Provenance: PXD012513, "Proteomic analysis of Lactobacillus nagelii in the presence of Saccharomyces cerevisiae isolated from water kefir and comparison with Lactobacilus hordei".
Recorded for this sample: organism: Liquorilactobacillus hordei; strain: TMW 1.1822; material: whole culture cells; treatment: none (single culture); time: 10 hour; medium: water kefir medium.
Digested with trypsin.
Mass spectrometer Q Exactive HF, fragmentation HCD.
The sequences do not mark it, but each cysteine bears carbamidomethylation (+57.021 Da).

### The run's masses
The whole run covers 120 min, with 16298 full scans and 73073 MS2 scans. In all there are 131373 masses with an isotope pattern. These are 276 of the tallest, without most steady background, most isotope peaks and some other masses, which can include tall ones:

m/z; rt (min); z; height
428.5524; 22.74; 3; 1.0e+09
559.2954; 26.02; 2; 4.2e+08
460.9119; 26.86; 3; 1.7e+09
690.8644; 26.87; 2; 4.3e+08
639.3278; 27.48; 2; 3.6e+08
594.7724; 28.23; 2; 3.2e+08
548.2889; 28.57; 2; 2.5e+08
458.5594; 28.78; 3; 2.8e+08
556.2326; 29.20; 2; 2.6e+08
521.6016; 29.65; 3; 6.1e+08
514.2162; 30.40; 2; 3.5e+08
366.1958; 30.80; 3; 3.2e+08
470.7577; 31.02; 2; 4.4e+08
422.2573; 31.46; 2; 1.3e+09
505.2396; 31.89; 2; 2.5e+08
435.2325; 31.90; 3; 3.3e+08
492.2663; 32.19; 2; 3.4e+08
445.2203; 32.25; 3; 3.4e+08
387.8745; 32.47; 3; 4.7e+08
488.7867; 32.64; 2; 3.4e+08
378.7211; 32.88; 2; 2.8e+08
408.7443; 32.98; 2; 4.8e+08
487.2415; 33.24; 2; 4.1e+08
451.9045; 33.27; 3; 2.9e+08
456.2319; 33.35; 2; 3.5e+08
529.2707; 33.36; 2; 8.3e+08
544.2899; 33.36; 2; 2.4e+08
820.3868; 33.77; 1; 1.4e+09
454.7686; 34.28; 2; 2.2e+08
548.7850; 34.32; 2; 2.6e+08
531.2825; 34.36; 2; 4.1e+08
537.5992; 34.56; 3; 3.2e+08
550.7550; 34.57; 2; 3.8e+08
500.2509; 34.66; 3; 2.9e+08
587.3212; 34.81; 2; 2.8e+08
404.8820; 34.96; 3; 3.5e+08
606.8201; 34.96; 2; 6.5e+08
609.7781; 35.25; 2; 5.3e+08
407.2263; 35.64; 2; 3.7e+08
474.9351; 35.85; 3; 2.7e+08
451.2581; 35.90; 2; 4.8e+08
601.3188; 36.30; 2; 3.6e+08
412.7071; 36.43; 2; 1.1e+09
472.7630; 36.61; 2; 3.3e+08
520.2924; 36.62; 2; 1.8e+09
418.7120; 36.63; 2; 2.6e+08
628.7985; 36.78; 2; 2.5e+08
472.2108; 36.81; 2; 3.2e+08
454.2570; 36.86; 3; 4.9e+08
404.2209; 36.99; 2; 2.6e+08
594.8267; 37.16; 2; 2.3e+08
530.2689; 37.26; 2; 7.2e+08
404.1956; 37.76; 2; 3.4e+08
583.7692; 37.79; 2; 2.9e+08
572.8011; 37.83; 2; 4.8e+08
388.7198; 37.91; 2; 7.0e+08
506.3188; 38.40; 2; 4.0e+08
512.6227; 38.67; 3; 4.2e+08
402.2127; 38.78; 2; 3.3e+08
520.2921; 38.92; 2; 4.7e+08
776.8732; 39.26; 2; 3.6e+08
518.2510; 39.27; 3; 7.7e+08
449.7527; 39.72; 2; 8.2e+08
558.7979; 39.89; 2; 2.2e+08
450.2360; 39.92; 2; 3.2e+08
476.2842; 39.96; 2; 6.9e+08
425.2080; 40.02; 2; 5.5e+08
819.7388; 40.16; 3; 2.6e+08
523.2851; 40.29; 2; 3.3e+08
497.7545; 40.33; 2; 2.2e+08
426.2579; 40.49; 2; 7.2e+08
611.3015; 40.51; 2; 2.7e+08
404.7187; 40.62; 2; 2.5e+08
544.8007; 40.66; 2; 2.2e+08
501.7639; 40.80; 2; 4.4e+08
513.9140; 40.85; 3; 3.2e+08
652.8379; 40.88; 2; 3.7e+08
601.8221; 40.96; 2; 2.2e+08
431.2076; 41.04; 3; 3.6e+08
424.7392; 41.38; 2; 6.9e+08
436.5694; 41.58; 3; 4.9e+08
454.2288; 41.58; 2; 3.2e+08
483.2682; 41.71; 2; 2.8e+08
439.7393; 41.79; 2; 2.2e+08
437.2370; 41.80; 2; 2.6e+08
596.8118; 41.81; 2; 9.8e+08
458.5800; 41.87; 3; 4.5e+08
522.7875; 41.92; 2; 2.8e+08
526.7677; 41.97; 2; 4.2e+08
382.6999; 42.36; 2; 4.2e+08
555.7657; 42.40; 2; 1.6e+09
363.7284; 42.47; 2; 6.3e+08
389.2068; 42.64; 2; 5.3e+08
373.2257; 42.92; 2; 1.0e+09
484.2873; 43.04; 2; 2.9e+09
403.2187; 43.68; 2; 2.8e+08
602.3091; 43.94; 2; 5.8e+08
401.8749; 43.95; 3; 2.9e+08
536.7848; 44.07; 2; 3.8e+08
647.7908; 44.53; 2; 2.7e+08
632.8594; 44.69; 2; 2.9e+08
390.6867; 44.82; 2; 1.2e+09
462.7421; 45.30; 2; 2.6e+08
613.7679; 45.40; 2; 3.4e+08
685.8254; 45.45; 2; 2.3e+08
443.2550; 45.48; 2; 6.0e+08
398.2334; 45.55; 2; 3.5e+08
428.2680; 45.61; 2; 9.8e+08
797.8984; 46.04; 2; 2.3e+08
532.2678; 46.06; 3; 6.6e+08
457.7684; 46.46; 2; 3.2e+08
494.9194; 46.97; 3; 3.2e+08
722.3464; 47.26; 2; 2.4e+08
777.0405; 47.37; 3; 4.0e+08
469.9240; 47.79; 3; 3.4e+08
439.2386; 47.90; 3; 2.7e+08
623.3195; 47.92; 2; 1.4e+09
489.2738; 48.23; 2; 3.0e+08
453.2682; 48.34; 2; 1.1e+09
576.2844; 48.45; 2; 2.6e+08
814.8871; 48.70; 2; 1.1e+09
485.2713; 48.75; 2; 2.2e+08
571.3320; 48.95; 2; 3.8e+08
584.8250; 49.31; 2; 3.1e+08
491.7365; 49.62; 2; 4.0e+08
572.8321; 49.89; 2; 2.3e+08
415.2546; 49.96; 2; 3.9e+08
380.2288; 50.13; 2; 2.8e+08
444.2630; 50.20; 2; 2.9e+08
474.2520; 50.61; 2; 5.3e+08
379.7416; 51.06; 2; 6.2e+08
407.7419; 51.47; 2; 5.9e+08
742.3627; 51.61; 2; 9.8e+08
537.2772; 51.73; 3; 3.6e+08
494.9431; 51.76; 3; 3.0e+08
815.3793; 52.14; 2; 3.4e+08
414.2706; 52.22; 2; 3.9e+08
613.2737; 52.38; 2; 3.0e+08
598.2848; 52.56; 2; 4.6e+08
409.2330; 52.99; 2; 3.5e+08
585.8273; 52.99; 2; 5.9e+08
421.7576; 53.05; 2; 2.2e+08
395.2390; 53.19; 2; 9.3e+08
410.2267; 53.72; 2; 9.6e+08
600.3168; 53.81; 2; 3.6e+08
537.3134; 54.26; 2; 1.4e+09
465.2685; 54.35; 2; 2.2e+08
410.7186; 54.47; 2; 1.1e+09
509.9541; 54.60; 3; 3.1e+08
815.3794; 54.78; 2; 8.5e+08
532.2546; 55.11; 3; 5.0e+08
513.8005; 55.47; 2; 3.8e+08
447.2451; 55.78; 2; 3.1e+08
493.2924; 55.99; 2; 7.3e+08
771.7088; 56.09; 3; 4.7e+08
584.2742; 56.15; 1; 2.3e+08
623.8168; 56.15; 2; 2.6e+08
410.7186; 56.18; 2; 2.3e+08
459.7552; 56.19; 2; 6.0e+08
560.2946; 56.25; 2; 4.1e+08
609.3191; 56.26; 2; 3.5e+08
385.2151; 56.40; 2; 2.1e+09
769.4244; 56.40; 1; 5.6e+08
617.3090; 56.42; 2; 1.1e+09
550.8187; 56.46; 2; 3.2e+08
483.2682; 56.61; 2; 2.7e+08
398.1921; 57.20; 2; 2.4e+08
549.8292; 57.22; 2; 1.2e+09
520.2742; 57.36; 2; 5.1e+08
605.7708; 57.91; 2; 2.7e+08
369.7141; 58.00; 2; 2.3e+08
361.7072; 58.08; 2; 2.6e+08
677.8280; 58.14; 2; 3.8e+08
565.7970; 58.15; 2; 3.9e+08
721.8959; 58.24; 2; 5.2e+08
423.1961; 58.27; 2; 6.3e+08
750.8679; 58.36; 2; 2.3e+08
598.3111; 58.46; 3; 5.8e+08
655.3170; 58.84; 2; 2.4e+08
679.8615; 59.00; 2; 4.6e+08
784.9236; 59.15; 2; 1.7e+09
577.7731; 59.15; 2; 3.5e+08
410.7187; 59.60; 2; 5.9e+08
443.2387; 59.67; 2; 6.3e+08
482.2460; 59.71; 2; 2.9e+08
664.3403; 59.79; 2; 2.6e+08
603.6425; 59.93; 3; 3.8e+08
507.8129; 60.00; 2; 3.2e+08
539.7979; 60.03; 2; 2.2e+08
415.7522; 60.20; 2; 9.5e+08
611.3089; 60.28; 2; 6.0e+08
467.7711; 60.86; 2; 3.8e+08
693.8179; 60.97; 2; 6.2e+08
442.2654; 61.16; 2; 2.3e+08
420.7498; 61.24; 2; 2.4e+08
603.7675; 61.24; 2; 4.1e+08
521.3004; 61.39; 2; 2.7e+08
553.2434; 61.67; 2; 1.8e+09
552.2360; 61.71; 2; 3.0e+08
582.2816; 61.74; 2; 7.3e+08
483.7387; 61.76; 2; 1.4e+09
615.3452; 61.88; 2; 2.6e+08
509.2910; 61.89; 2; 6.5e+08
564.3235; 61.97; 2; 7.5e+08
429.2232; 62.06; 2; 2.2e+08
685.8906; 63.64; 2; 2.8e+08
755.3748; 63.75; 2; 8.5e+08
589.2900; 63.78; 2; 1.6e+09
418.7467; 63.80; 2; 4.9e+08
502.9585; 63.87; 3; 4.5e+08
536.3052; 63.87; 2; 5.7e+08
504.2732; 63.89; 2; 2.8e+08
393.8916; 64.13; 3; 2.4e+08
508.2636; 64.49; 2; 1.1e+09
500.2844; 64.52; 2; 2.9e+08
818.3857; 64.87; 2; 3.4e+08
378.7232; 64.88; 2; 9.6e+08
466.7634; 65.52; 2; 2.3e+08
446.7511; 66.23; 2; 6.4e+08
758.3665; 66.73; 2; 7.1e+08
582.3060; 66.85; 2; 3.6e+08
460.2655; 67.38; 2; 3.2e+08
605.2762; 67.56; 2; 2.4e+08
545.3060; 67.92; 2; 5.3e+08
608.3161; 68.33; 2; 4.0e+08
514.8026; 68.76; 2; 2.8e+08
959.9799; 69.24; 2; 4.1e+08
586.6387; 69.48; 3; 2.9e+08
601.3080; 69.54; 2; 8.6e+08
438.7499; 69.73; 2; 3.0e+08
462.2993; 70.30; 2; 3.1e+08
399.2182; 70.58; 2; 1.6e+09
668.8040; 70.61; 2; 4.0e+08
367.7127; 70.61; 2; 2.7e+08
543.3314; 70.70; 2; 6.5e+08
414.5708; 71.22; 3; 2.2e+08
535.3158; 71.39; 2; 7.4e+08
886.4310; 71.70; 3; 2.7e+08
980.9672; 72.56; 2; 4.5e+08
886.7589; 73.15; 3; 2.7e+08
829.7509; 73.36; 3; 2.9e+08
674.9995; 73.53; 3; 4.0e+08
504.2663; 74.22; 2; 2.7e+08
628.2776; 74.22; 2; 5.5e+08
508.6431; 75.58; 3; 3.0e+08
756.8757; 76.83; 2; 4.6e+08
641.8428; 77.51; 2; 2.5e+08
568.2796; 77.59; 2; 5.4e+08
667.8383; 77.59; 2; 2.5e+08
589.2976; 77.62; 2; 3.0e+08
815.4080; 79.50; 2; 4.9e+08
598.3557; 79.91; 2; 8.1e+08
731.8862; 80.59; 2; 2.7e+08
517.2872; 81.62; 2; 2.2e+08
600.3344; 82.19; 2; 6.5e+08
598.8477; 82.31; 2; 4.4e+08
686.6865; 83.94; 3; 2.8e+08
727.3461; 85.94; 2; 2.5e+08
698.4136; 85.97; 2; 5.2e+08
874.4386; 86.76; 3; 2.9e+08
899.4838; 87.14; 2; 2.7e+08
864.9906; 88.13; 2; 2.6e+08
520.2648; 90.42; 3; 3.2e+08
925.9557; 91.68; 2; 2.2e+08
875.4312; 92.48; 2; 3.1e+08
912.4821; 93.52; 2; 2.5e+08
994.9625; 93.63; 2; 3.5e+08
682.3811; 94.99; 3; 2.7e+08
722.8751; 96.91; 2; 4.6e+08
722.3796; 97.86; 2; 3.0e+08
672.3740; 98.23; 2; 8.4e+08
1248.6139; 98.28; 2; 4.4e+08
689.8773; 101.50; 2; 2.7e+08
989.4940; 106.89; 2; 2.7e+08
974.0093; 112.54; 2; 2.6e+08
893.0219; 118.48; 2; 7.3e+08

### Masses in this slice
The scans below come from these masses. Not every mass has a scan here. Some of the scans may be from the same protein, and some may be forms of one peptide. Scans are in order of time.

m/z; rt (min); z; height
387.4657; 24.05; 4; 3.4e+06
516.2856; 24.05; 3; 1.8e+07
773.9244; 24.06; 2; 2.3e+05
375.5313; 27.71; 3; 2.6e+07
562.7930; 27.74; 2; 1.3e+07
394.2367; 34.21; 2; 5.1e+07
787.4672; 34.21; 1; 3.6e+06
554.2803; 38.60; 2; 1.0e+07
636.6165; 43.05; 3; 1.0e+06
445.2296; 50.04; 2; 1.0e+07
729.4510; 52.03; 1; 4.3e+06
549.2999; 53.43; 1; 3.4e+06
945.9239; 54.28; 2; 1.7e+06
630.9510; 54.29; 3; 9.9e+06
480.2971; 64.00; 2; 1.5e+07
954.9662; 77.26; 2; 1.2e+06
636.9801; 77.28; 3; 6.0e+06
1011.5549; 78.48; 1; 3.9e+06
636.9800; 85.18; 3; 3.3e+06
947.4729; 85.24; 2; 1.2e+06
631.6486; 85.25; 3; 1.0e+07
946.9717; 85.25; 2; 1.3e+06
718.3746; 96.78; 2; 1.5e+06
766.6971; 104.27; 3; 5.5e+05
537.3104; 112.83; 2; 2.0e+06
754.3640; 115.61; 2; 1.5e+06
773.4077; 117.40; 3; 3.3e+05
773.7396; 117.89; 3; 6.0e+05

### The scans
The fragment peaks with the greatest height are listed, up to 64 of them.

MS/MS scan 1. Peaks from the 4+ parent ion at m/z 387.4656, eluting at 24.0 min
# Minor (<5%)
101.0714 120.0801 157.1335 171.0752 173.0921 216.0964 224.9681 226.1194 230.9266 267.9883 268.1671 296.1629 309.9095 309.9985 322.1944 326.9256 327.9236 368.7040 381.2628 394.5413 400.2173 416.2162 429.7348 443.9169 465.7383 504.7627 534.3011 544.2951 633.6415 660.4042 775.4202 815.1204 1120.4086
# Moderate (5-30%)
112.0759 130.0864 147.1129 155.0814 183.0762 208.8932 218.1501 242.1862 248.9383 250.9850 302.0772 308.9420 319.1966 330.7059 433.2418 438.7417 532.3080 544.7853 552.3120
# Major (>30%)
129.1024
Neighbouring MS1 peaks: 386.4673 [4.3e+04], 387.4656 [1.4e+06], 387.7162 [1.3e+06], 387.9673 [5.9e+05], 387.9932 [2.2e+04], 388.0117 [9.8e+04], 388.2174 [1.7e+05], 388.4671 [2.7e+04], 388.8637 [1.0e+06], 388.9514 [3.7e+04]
Peaks accounted for: 129.1024 [y1-H2O+]; 147.1129 [y1+]; 532.3080 [y5+]; 130.0864 [y1-NH3+]; 433.2418 [y4+]; 544.7853 [y10-NH3++]; 438.7417 [y8++]; 330.7059 [y6++]; 218.1501 [y2+]; 319.1966 [y3+]; 552.3120 [b5-H2O+]; 183.0762 [b2-H2O+]; 660.4042 [y6+]; 775.4202 [y7+]; 296.1629 [b3-H2O+]; 101.0714 [immonium Q]; 416.2162 [y4-NH3+]; 429.7348 [y8-H2O++]; 544.2951 [y10-H2O++]; 322.1944 [y6-NH3++]; 173.0921 [a2+]
Peptide: EALKQTTDKVNTAK (prob. 0.99)

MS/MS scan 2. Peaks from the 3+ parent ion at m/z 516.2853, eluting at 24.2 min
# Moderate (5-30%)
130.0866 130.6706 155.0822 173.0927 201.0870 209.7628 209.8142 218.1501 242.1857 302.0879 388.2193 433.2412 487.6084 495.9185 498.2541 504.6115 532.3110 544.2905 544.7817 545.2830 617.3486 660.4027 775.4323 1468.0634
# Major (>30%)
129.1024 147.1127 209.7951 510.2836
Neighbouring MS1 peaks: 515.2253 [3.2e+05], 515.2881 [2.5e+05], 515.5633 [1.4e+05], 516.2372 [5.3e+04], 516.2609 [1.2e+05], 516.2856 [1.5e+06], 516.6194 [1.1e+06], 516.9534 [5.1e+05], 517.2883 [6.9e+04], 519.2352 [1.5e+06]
The same neutral mass as scan 1, at another charge and at about the same time. The peaks in common include that scan's y1+, y2+, y4+, y5+, y6+ and y7+.
Peaks accounted for: 129.1024 [y1-H2O+]; 510.2836 [precursor-H2O+++]; 147.1127 [y1+]; 130.0866 [y1-NH3+]; 617.3486 [y11++]; 532.3110 [y5+]; 173.0927 [a2+]; 433.2412 [y4+]; 775.4323 [y7+]; 544.2905 [y10-H2O++]; 660.4027 [y6+]; 218.1501 [y2+]; 545.2830 [y10-NH3++ isotope]; 201.0870 [b2+]; 242.1857 [int(LK)]; 544.7817 [y10-NH3++]; 388.2193 [y7++]
Peptide: EALKQTTDKVNTAK (prob. 0.99)

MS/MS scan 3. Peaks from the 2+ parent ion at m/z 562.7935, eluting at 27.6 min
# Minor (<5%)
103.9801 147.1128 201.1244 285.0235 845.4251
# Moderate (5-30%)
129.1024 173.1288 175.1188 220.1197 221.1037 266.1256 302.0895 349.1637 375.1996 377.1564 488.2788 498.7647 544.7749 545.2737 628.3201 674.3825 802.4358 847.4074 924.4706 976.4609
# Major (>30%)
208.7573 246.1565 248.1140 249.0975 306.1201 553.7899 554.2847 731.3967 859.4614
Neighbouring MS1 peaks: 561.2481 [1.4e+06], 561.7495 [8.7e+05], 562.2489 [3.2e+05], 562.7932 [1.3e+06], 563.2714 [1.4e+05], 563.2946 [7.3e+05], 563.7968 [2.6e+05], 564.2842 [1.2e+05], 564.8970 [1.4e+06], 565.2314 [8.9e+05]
Peaks accounted for: 859.4614 [y9+]; 553.7899 [precursor-H2O++]; 554.2847 [precursor-NH3++]; 249.0975 [b2-NH3+]; 246.1565 [y2+]; 731.3967 [y7+]; 248.1140 [b2-H2O+]; 306.1201 [b3-NH3+]; 498.7647 [y10++]; 802.4358 [y8+]; 175.1188 [y1+]; 266.1256 [b2+]; 377.1564 [b4-NH3+]; 674.3825 [y6+]; 375.1996 [y3+]; 488.2788 [y4+]
Peptide: QHGAGSVIEAR (prob. 0.99)

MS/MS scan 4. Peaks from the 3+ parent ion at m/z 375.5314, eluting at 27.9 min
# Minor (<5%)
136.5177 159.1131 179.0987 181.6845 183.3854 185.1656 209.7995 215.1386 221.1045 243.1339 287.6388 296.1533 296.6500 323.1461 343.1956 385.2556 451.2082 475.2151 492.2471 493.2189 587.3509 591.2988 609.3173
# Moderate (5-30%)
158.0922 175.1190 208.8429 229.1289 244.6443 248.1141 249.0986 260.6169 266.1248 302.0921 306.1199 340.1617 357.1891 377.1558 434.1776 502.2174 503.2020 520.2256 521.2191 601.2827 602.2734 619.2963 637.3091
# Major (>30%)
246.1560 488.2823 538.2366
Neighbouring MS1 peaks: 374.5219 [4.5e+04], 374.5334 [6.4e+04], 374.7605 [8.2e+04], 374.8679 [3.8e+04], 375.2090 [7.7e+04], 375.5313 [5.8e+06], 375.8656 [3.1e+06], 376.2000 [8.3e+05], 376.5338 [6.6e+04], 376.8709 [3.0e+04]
The same neutral mass as scan 3, in a different charge state and at about the same time. Recurring here: scan 3's b2+, y1+, y2+ and y4+.
Peaks accounted for: 488.2823 [y4+]; 246.1560 [y2+]; 538.2366 [b6+]; 520.2256 [b6-H2O+]; 619.2963 [b7-H2O+]; 175.1190 [y1+]; 637.3091 [b7+]; 357.1891 [y3-H2O+]; 249.0986 [b2-NH3+]; 158.0922 [y1-NH3+]; 229.1289 [y2-NH3+]; 260.6169 [b6-H2O++]; 248.1141 [b2-H2O+]; 434.1776 [b5-NH3+]; 266.1248 [b2+]; 377.1558 [b4-NH3+]; 244.6443 [y4++]; 306.1199 [b3-NH3+]; 215.1386 [int(IE-CO)]; 243.1339 [int(IE)]; 587.3509 [y5+]; 323.1461 [b3+]; 451.2082 [b5+]; 179.0987 [y3-H2O++]
Peptide: QHGAGSVIEAR (prob. 0.99)

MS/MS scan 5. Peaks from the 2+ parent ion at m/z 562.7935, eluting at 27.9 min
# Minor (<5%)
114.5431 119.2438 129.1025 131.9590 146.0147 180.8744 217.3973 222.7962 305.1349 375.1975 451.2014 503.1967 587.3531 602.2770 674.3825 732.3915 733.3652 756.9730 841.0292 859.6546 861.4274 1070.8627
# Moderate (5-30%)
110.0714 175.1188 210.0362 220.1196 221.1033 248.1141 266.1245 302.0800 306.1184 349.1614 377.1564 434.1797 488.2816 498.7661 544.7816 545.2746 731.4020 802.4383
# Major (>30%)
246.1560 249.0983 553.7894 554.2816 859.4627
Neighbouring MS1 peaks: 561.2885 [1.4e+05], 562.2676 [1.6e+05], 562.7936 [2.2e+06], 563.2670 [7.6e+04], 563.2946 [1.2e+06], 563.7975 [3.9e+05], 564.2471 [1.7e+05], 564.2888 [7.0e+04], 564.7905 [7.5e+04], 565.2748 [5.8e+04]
The same precursor as scan 3 and at about the same time. Shared peaks include that scan's y2+, y3+, y4+, y6+, y7+, y8+, y9+ and y10++.
Peaks accounted for: 859.4627 [y9+]; 249.0983 [b2-NH3+]; 553.7894 [precursor-H2O++]; 554.2816 [precursor-NH3++]; 246.1560 [y2+]; 731.4020 [y7+]; 248.1141 [b2-H2O+]; 498.7661 [y10++]; 306.1184 [b3-NH3+]; 175.1188 [y1+]; 802.4383 [y8+]; 377.1564 [b4-NH3+]; 488.2816 [y4+]; 266.1245 [b2+]; 110.0714 [immonium H]; 434.1797 [b5-NH3+]; 375.1975 [y3+]; 674.3825 [y6+]; 861.4274 [b9-H2O+]; 587.3531 [y5+]; 733.3652 [b8-NH3+]; 451.2014 [b5+]; 305.1349 [b3-H2O+]
Peptide: QHGAGSVIEAR (prob. 0.99)

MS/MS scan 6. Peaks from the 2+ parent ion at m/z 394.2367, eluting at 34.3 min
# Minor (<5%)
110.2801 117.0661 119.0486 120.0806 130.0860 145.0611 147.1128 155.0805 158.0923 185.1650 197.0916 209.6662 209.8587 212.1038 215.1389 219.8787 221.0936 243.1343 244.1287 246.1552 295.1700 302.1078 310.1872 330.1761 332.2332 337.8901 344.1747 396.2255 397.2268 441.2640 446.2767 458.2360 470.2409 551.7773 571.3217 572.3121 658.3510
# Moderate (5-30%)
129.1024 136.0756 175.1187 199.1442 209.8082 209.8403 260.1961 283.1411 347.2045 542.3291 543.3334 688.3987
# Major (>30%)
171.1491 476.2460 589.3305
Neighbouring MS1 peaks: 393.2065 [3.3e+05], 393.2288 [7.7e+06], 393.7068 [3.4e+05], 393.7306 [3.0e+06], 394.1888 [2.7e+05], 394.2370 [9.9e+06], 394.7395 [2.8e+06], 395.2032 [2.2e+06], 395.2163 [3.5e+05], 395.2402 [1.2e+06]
Peaks accounted for: 589.3305 [y5+]; 171.1491 [a2+]; 476.2460 [y4+]; 199.1442 [b2+]; 688.3987 [y6+]; 347.2045 [y3+]; 175.1187 [y1+]; 330.1761 [y3-NH3+]; 458.2360 [y4-H2O+]; 243.1343 [int(IE)]; 215.1389 [int(IE-CO)]; 295.1700 [y5++]; 571.3217 [y5-H2O+]; 246.1552 [y2+]; 158.0923 [y1-NH3+]
Peptide: VVIETAR (prob. 0.99)

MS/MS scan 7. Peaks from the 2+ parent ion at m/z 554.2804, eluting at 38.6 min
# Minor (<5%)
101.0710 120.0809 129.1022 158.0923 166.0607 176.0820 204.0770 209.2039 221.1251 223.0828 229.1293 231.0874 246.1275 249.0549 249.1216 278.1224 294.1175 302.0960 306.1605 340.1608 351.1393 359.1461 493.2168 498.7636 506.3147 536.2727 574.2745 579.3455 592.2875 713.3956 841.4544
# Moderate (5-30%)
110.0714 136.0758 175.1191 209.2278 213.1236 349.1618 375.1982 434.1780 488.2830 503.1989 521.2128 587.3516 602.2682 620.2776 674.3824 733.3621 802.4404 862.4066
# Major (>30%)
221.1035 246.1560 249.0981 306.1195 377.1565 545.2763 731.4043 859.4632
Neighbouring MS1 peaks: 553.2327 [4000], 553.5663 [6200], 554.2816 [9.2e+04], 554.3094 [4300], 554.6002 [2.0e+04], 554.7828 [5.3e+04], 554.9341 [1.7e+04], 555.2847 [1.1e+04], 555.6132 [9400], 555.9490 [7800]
Compared with scan 4, the neutral mass is about 17.03 Da lighter. Recurring here: scan 4's y1+, y2+, y4+ and y5+. Moved by the same mass: scan 4's b2+ to 249.0981, b3+ to 306.1195, b5+ to 434.1780, b6+ to 521.2128, b7+ to 620.2776.
Peaks accounted for: 249.0981 [b2+]; 859.4632 [y9+]; 731.4043 [y7+]; 306.1195 [b3+]; 221.1035 [a2+]; 246.1560 [y2+]; 377.1565 [b4+]; 545.2763 [precursor-H2O++]; 488.2830 [y4+]; 802.4404 [y8+]; 349.1618 [a4+]; 434.1780 [b5+]; 674.3824 [y6+]; 503.1989 [b6-H2O+]; 587.3516 [y5+]; 375.1982 [y3+]; 602.2682 [b7-H2O+]; 175.1191 [y1+]; 862.4066 [b9+]; 110.0714 [immonium H]; 521.2128 [b6+]; 733.3621 [b8+]; 620.2776 [b7+]; 229.1293 [y2-NH3+]; 841.4544 [y9-H2O+]; 592.2875 [a7+]; 498.7636 [y10++]; 278.1224 [a3+]; 493.2168 [a6+]; 713.3956 [y7-H2O+]; 158.0923 [y1-NH3+]; 231.0874 [b2-H2O+]; 359.1461 [b4-H2O+]; 101.0710 [immonium Q]
Peptide: (pyro)-QHGAGSVIEAR (prob. 0.99)

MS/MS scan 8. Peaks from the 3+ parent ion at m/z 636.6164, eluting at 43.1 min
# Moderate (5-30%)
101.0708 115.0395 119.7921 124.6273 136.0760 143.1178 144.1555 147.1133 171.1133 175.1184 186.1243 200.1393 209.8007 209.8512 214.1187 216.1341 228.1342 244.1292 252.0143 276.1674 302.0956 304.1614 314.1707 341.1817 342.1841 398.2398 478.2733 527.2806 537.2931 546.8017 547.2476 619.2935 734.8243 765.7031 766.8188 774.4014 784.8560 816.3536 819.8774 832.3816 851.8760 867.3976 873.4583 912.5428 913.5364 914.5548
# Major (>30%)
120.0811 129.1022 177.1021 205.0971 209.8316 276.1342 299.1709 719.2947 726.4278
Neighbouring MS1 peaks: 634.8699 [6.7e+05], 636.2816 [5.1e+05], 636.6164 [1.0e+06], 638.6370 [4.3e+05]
Peaks accounted for: 177.1021 [a2+]; 205.0971 [b2+]; 120.0811 [immonium F]; 719.2947 [y6+]; 276.1342 [b3+]; 143.1178 [int(AV-CO)]; 851.8760 [y15++]; 186.1243 [int(VN-CO)]; 547.2476 [y4+]; 819.8774 [y15-CH4SO++]; 816.3536 [y14++]; 175.1184 [y1+]; 214.1187 [int(VN)]; 832.3816 [y7+]; 171.1133 [int(AV)]; 766.8188 [y13++]; 304.1614 [y2+]; 734.8243 [y13-CH4SO++]
Peptide: GFAVNNHM(ox)STIGDNEER picked at isotope +1 (prob. 0.99)

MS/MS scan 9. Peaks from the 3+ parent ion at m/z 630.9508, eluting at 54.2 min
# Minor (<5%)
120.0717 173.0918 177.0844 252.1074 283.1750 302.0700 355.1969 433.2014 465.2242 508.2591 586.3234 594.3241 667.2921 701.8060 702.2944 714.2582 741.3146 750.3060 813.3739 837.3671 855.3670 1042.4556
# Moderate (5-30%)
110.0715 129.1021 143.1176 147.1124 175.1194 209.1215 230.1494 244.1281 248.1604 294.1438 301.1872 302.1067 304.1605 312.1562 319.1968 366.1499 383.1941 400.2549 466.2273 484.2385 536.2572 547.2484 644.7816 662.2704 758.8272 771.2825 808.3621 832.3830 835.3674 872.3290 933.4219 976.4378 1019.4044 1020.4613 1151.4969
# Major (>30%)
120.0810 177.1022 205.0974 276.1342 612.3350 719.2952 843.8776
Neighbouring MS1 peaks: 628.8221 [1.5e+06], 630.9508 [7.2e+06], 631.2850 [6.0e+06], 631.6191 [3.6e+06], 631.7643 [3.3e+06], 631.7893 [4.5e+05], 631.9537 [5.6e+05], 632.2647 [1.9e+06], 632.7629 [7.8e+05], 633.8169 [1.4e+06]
Peaks accounted for: 177.1022 [a2+]; 120.0810 [immonium F]; 719.2952 [y6+]; 205.0974 [b2+]; 843.8776 [y15++]; 276.1342 [b3+]; 1020.4613 [y9+]; 547.2484 [y4+]; 832.3830 [y7+]; 808.3621 [y14++]; 758.8272 [y13++]; 1151.4969 [y10+]; 175.1194 [y1+]; 662.2704 [y5+]; 835.3674 [y15-NH3++]; 933.4219 [y8+]; 304.1605 [y2+]; 644.7816 [y11++]; 366.1499 [int(NNH)]; 110.0715 [immonium H]; 252.1074 [int(NH)]; 701.8060 [y12++]; 750.3060 [y13-NH3++]; 1042.4556 [b10-NH3+]; 465.2242 [int(VNNH)]; 433.2014 [y3+]
Peptide: GFAVNNHMSTIGDNEER (prob. 0.99)

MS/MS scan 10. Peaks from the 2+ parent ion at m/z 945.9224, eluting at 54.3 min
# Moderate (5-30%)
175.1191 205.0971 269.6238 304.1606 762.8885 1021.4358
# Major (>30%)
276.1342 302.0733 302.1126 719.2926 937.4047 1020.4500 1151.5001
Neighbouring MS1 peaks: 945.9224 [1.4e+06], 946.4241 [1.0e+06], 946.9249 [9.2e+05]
Same neutral mass as scan 9, at another charge and at about the same time. Recurring here: scan 9's b2+, b3+, y1+, y2+, y6+, y9+ and y10+.
Peaks accounted for: 937.4047 [precursor-NH3++]; 719.2926 [y6+]; 276.1342 [b3+]; 1020.4500 [y9+]; 1151.5001 [y10+]; 304.1606 [y2+]; 175.1191 [y1+]; 205.0971 [b2+]
Peptide: GFAVNNHMSTIGDNEER (prob. 0.90)

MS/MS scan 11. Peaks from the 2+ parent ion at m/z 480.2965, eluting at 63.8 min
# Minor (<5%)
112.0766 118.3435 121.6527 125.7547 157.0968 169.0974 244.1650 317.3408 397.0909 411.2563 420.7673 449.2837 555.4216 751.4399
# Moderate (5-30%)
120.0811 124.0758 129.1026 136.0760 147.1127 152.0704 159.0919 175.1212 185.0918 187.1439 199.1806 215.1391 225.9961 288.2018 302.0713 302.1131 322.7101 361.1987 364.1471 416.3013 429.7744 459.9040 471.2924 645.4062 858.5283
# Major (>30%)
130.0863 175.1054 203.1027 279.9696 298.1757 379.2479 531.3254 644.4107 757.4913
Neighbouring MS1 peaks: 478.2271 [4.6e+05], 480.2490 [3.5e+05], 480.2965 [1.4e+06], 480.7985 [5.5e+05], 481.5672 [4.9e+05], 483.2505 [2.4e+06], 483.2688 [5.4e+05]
Peaks accounted for: 644.4107 [y5+]; 757.4913 [y6+]; 531.3254 [y4+]; 203.1027 [b2+]; 298.1757 [b3-H2O+]; 175.1054 [a2+]; 379.2479 [y6++]; 185.0918 [b2-H2O+]; 416.3013 [y3+]; 429.7744 [y7++]; 175.1212 [y1+]; 471.2924 [precursor-H2O++]; 322.7101 [y5++]; 215.1391 [int(TL)]; 187.1439 [int(TL-CO)]; 858.5283 [y7+]; 288.2018 [y2+]; 411.2563 [b4-H2O+]; 420.7673 [y7-H2O++]
Peptide: TTLLDKLR (prob. 0.99)

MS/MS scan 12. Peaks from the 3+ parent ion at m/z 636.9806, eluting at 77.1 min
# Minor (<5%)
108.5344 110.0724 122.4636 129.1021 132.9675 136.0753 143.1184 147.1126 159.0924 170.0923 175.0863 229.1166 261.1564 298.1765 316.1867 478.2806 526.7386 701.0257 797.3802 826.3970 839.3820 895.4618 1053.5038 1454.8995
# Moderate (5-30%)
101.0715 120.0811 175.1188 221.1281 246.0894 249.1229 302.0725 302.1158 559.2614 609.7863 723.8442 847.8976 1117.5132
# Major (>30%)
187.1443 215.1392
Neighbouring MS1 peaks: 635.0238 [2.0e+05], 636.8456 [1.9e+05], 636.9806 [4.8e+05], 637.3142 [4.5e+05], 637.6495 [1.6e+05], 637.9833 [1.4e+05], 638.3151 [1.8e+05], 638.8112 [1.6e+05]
Peaks accounted for: 187.1443 [a2+]; 215.1392 [b2+]; 221.1281 [int(TF-CO)]; 559.2614 [y10++]; 847.8976 [y15++]; 249.1229 [int(TF)]; 120.0811 [immonium F]; 609.7863 [y11++]; 1117.5132 [y10+]; 175.1188 [y1+]; 723.8442 [y13++]; 797.3802 [y14++]; 826.3970 [y7+]; 298.1765 [b3-H2O+]; 839.3820 [y15-NH3++]; 316.1867 [b3+]; 229.1166 [int(LD)]; 110.0724 [immonium H]
Peptide: TITFLDTPGHAAFTNM(ox)R (prob. 0.90)

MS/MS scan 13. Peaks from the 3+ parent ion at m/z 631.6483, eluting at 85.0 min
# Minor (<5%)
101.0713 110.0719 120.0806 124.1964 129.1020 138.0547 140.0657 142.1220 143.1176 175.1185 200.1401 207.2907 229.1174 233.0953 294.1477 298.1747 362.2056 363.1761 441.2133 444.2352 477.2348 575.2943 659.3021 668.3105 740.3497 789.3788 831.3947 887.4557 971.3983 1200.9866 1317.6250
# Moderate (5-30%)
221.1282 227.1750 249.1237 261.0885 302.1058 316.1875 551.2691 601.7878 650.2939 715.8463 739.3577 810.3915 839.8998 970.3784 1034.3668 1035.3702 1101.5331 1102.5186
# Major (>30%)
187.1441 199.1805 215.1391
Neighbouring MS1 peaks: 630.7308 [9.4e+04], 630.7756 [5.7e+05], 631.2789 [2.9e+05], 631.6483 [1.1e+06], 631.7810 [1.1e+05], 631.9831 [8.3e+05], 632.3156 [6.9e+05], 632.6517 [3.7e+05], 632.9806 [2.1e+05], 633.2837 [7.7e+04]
Compared with scan 12, this peptide measures about 16.00 Da lighter. The peaks in common include that scan's b2+, b3+ and y1+. Moved by the same mass, divided by the ion's charge: scan 12's y7+ to 810.3915, y10+ to 1101.5331, y10++ to 551.2691, y11++ to 601.7878, y13++ to 715.8463.
Peaks accounted for: 187.1441 [a2+]; 215.1391 [b2+]; 551.2691 [y10++]; 1101.5331 [y10+]; 221.1282 [int(TF-CO)]; 839.8998 [y15++]; 249.1237 [int(TF)]; 810.3915 [y7+]; 601.7878 [y11++]; 715.8463 [y13++]; 739.3577 [y6+]; 316.1875 [b3+]; 650.2939 [y12-H2O++]; 298.1747 [b3-H2O+]; 120.0806 [immonium F]; 789.3788 [y14++]; 659.3021 [y12++]; 668.3105 [y5+]; 887.4557 [y16-H2O++]; 1317.6250 [y12+]; 110.0719 [immonium H]; 229.1174 [int(LD)]; 477.2348 [int(TFLD)]; 831.3947 [y15-NH3++]; 362.2056 [int(ITF)]; 175.1185 [y1+]; 363.1761 [int(PGHA)]
Peptide: TITFLDTPGHAAFTNMR (prob. 0.99)

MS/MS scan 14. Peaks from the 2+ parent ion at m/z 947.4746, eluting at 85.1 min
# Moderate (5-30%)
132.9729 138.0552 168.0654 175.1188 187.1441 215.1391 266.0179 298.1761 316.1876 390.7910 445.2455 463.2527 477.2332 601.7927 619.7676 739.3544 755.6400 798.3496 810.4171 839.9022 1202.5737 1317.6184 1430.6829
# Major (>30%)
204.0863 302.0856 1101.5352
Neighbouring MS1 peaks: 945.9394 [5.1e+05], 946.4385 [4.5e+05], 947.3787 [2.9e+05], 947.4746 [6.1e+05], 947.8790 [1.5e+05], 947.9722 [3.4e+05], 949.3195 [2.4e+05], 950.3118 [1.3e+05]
Peaks accounted for: 1101.5352 [y10+]; 1317.6184 [y12+]; 1202.5737 [y11+]; 445.2455 [b4-H2O+]; 1430.6829 [y13+]; 215.1391 [b2+]; 298.1761 [b3-H2O+]; 839.9022 [y15++]; 316.1876 [b3+]; 477.2332 [int(TFLD)]; 187.1441 [a2+]; 601.7927 [y11++]; 739.3544 [y6+]; 463.2527 [b4+]; 175.1188 [y1+]
Peptide: TITFLDTPGHAAFTNMR picked at isotope +1 (prob. 0.99)

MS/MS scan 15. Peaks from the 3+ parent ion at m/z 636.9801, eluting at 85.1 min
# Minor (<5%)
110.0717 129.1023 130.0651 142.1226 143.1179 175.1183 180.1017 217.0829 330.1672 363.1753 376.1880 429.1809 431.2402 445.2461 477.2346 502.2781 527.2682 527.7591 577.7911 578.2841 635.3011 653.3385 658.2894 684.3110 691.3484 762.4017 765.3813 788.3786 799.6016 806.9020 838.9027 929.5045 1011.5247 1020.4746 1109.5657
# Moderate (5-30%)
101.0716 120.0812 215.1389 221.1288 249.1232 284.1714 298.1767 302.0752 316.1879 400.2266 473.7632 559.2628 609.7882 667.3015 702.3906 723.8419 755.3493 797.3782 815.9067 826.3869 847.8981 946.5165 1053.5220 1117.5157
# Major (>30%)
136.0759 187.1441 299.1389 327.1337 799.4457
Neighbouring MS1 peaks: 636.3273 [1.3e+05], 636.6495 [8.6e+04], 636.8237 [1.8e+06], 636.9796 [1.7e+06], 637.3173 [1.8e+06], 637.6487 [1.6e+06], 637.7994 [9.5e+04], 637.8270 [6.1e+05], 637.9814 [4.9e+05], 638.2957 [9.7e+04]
Same precursor as scan 12, but 8 min later. The peaks in common include scan 12's y1+, y7+, y10+, y10++, y11++, y13++, y14++ and y15++.
Peaks accounted for: 187.1441 [a2+]; 215.1389 [b2+]; 559.2628 [y10++]; 221.1288 [int(TF-CO)]; 847.8981 [y15++]; 249.1232 [int(TF)]; 120.0812 [immonium F]; 723.8419 [y13++]; 609.7882 [y11++]; 1117.5157 [y10+]; 316.1879 [b3+]; 797.3782 [y14++]; 826.3869 [y7+]; 815.9067 [y15-CH4SO++]; 1053.5220 [y10-CH4SO+]; 298.1767 [b3-H2O+]; 755.3493 [y6+]; 667.3015 [y12++]; 175.1183 [y1+]; 445.2461 [b4-H2O+]; 691.3484 [y6-CH4SO+]; 765.3813 [y14-CH4SO++]; 838.9027 [y15-H2O++]; 577.7911 [b11++]; 110.0717 [immonium H]; 477.2346 [int(TFLD)]; 684.3110 [y5+]; 635.3011 [y12-CH4SO++]; 376.1880 [int(FLD)]; 217.0829 [int(DT)]; 363.1753 [int(PGHA)]; 788.3786 [y14-H2O++]; 330.1672 [int(LDT)]; 658.2894 [y12-H2O++]; 1020.4746 [y9+]
Peptide: TITFLDTPGHAAFTNM(ox)R (prob. 0.99)

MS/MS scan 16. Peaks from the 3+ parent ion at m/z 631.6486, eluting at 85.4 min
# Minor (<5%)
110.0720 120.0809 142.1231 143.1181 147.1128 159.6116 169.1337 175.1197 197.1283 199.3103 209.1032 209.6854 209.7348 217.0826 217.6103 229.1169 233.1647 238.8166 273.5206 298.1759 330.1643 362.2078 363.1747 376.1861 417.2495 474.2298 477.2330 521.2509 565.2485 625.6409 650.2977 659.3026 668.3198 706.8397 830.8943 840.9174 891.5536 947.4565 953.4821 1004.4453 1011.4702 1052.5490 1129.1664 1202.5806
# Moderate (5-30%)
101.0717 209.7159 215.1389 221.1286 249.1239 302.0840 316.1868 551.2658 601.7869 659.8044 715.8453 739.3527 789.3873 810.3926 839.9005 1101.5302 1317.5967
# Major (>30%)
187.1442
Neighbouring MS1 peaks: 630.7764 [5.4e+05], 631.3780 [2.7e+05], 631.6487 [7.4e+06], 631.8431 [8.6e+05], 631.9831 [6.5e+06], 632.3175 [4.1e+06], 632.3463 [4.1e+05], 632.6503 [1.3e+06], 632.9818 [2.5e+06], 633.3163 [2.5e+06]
The same precursor as scan 13 and at about the same time. Shared peaks include that scan's y10+, y10++, y11++, y12+, y12++, y13++, y14++ and y15++.
Peaks accounted for: 187.1442 [a2+]; 215.1389 [b2+]; 1101.5302 [y10+]; 551.2658 [y10++]; 221.1286 [int(TF-CO)]; 249.1239 [int(TF)]; 601.7869 [y11++]; 839.9005 [y15++]; 739.3527 [y6+]; 715.8453 [y13++]; 810.3926 [y7+]; 316.1868 [b3+]; 789.3873 [y14++]; 1317.5967 [y12+]; 668.3198 [y5+]; 362.2078 [int(ITF)]; 120.0809 [immonium F]; 298.1759 [b3-H2O+]; 521.2509 [y4+]; 706.8397 [y13-H2O++]; 477.2330 [int(TFLD)]; 197.1283 [b2-H2O+]; 110.0720 [immonium H]; 474.2298 [y8++]; 947.4565 [y8+]; 217.0826 [int(DT)]; 229.1169 [int(LD)]; 830.8943 [y15-H2O++]; 659.3026 [y12++]; 363.1747 [int(PGHA)]; 650.2977 [y5-H2O+]; 1202.5806 [y11+]; 625.6409 [precursor-H2O+++]; 376.1861 [int(FLD)]; 330.1643 [int(LDT)]; 175.1197 [y1+]; 209.1032 [int(HA)]
Peptide: TITFLDTPGHAAFTNMR (prob. 0.99)

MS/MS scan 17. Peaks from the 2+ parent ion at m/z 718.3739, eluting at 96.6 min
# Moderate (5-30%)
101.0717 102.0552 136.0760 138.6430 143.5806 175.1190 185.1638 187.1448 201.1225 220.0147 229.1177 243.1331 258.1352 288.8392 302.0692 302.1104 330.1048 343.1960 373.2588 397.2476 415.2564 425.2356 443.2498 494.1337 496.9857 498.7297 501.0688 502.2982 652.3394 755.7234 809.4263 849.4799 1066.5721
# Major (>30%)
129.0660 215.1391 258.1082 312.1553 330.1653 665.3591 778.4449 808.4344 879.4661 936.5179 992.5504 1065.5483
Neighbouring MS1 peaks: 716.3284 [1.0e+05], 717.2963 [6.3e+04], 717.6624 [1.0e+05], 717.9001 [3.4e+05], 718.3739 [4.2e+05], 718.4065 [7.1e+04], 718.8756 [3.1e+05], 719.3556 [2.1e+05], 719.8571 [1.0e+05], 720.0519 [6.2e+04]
Peaks accounted for: 936.5179 [y8+]; 1065.5483 [y9+]; 258.1082 [b3+]; 665.3591 [y5+]; 129.0660 [b2+]; 778.4449 [y6+]; 102.0552 [immonium E]; 136.0760 [immonium Y]; 849.4799 [y7+]; 101.0717 [a2+]; 502.2982 [y4+]; 373.2588 [y3+]; 175.1190 [y1+]
Peptide: GAELESAIYEVVR (prob. 0.99)
Probable second peptide in the scan: LDTLIAGVYNLSR [z=2] - 229.1177 [b2+]; 330.1653 [b3+]; 443.2498 [b4+]; 652.3394 [y5+]; 808.4344 [y7+]; 879.4661 [y8+]; 992.5504 [y9+]

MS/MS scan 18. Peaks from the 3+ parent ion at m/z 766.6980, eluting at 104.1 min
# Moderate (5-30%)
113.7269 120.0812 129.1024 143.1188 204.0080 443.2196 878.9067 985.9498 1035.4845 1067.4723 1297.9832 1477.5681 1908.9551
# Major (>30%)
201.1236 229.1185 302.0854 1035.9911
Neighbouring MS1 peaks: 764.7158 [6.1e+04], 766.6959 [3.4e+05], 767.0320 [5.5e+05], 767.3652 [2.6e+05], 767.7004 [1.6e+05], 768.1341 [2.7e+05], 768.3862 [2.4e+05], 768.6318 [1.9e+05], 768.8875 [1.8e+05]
Peaks accounted for: 229.1185 [b2+]; 201.1236 [a2+]; 129.1024 [y1-H2O+]; 1035.4845 [y18++]; 443.2196 [b4+]; 985.9498 [y17++]; 1067.4723 [y9+]; 878.9067 [y15++]; 120.0812 [immonium F]
Peptide: VEVDVADIDKFFEDEQGNTK (prob. 0.90)

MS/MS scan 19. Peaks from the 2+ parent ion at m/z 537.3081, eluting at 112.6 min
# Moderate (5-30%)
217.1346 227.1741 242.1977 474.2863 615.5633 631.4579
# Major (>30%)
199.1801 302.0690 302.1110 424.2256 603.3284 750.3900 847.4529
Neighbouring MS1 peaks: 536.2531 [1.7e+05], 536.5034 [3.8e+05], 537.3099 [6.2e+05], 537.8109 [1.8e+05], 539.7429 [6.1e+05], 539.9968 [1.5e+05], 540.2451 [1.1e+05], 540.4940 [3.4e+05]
Peaks accounted for: 847.4529 [y6+]; 199.1801 [a2+]; 424.2256 [y6++]; 750.3900 [y5+]; 603.3284 [y4+]; 474.2863 [y3+]; 227.1741 [b2+]
Peptide: LLPFEWLR (prob. 0.99)

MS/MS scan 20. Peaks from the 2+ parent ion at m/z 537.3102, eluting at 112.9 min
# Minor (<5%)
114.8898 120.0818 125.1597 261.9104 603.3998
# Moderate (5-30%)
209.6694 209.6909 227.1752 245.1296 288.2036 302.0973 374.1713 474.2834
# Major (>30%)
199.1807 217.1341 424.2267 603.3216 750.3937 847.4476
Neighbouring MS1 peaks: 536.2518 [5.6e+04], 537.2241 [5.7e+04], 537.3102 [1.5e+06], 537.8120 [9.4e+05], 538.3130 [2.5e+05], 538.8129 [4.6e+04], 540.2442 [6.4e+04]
The same precursor as scan 19 and at about the same time. Shared peaks include scan 19's b2+, y3+, y4+, y5+, y6+ and y6++.
Peaks accounted for: 847.4476 [y6+]; 424.2267 [y6++]; 199.1807 [a2+]; 750.3937 [y5+]; 603.3216 [y4+]; 217.1341 [int(PF-CO)]; 474.2834 [y3+]; 245.1296 [int(PF)]; 227.1752 [b2+]; 374.1713 [int(PFE)]; 288.2036 [y2+]; 120.0818 [immonium F]
Peptide: LLPFEWLR (prob. 0.99)

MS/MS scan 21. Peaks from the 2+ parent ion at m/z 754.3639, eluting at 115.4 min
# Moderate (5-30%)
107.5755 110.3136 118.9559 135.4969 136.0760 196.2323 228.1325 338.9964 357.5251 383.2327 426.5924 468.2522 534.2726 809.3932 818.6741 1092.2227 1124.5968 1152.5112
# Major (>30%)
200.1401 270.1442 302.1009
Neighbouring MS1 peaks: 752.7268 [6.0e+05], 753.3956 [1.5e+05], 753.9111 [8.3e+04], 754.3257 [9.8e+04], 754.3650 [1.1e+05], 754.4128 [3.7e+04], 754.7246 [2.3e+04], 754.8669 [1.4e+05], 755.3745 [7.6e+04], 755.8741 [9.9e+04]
Peaks accounted for: 200.1401 [a2+]; 809.3932 [y6+]; 534.2726 [y4+]; 228.1325 [b2+]
Peptide: NLQDDLFQLMDR (prob. 0.75); something else (prob. 0.25)

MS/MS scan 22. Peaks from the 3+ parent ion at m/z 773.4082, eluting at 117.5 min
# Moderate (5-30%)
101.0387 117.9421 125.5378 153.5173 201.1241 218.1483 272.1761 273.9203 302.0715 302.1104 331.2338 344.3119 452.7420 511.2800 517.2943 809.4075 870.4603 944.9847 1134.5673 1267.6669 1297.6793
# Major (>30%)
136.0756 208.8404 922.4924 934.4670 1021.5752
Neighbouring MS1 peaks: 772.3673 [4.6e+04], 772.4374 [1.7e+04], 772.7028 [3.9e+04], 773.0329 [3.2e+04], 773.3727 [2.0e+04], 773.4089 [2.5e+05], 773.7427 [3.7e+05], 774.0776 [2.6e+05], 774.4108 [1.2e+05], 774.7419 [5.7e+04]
Peaks accounted for: 934.4670 [y9+]; 136.0756 [immonium Y]; 922.4924 [b8+]; 1021.5752 [b9+]; 870.4603 [y16++]; 809.4075 [b7+]; 517.2943 [y5+]; 1134.5673 [y11+]; 452.7420 [b8-H2O++]; 511.2800 [b9++]; 201.1241 [y2-NH3+]; 1267.6669 [b11-H2O+]; 218.1483 [y2+]; 331.2338 [y3+]
Peptide: DRPLPETLVYTVGM(ox)NVADIAK (prob. 0.90)

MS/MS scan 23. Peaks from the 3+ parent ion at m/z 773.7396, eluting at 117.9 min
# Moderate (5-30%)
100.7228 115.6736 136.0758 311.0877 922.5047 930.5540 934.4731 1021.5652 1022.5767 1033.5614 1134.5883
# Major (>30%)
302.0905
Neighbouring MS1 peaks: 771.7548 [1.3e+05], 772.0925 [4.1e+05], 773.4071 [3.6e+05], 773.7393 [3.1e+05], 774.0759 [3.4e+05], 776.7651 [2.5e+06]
Peaks accounted for: 934.4731 [y9+]; 922.5047 [b8+]; 1022.5767 [b9+ isotope]; 1021.5652 [b9+]; 1134.5883 [y11+]; 136.0758 [immonium Y]
Peptide: DRPLPETLVYTVGM(ox)NVADIAK picked at isotope +1 (prob. 0.60); something else (prob. 0.40)

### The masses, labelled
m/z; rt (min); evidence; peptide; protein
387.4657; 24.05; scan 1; EALKQTTDKVNTAK; infB
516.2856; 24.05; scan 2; EALKQTTDKVNTAK; infB
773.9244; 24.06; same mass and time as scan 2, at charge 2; EALKQTTDKVNTAK; infB
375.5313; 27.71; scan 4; QHGAGSVIEAR; infB
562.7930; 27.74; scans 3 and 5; QHGAGSVIEAR; infB
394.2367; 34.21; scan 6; VVIETAR; infB
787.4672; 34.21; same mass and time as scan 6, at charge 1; VVIETAR; infB
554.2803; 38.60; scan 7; (pyro)-QHGAGSVIEAR; infB
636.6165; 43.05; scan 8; GFAVNNHM(ox)STIGDNEER picked at isotope +1; infB
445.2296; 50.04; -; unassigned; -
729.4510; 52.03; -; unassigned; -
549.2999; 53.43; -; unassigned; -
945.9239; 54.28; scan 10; GFAVNNHMSTIGDNEER; infB
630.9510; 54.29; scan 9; GFAVNNHMSTIGDNEER; infB
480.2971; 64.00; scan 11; TTLLDKLR; infB
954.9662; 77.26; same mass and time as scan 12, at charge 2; TITFLDTPGHAAFTNM(ox)R; infB
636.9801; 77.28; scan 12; TITFLDTPGHAAFTNM(ox)R; infB
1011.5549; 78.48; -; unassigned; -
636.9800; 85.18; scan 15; TITFLDTPGHAAFTNM(ox)R; infB
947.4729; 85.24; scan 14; TITFLDTPGHAAFTNMR picked at isotope +1; infB
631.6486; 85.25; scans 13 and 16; TITFLDTPGHAAFTNMR; infB
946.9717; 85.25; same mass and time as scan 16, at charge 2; TITFLDTPGHAAFTNMR; infB
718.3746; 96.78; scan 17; GAELESAIYEVVR; TetR family transcriptional regulator (A0A3Q8C9I5)
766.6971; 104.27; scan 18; VEVDVADIDKFFEDEQGNTK; infB
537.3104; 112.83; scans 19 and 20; LLPFEWLR; TetR family transcriptional regulator (A0A3Q8C9I5)
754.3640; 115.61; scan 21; NLQDDLFQLMDR (uncertain); TetR family transcriptional regulator (A0A3Q8C9I5), if the peptide is right
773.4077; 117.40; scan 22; DRPLPETLVYTVGM(ox)NVADIAK; infB
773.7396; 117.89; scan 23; DRPLPETLVYTVGM(ox)NVADIAK picked at isotope +1 (uncertain); infB, if the peptide is right

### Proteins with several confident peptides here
- Scans 1, 2, 3, 4, 5, 6, 7, 8, 9, 10, 11, 12, 13, 14, 15, 16, 18 and 22: 8 peptides of Translation initiation factor IF-2 (infB, A0A3S6QUA8, Liquorilactobacillus hordei). These scans cover residues 19-25, 28-44, 48-61, 203-223, 269-288, 308-315, 342-358 and 466-476 of its 791 residues. Scan 23 may belong here too.
- Scans 17, 19 and 20: 2 peptides of TetR family transcriptional regulator (BSQ49_05690, A0A3Q8C9I5, Liquorilactobacillus hordei). These scans cover residues 8-20 and 161-168 of its 198 residues. Scan 21 may belong here too.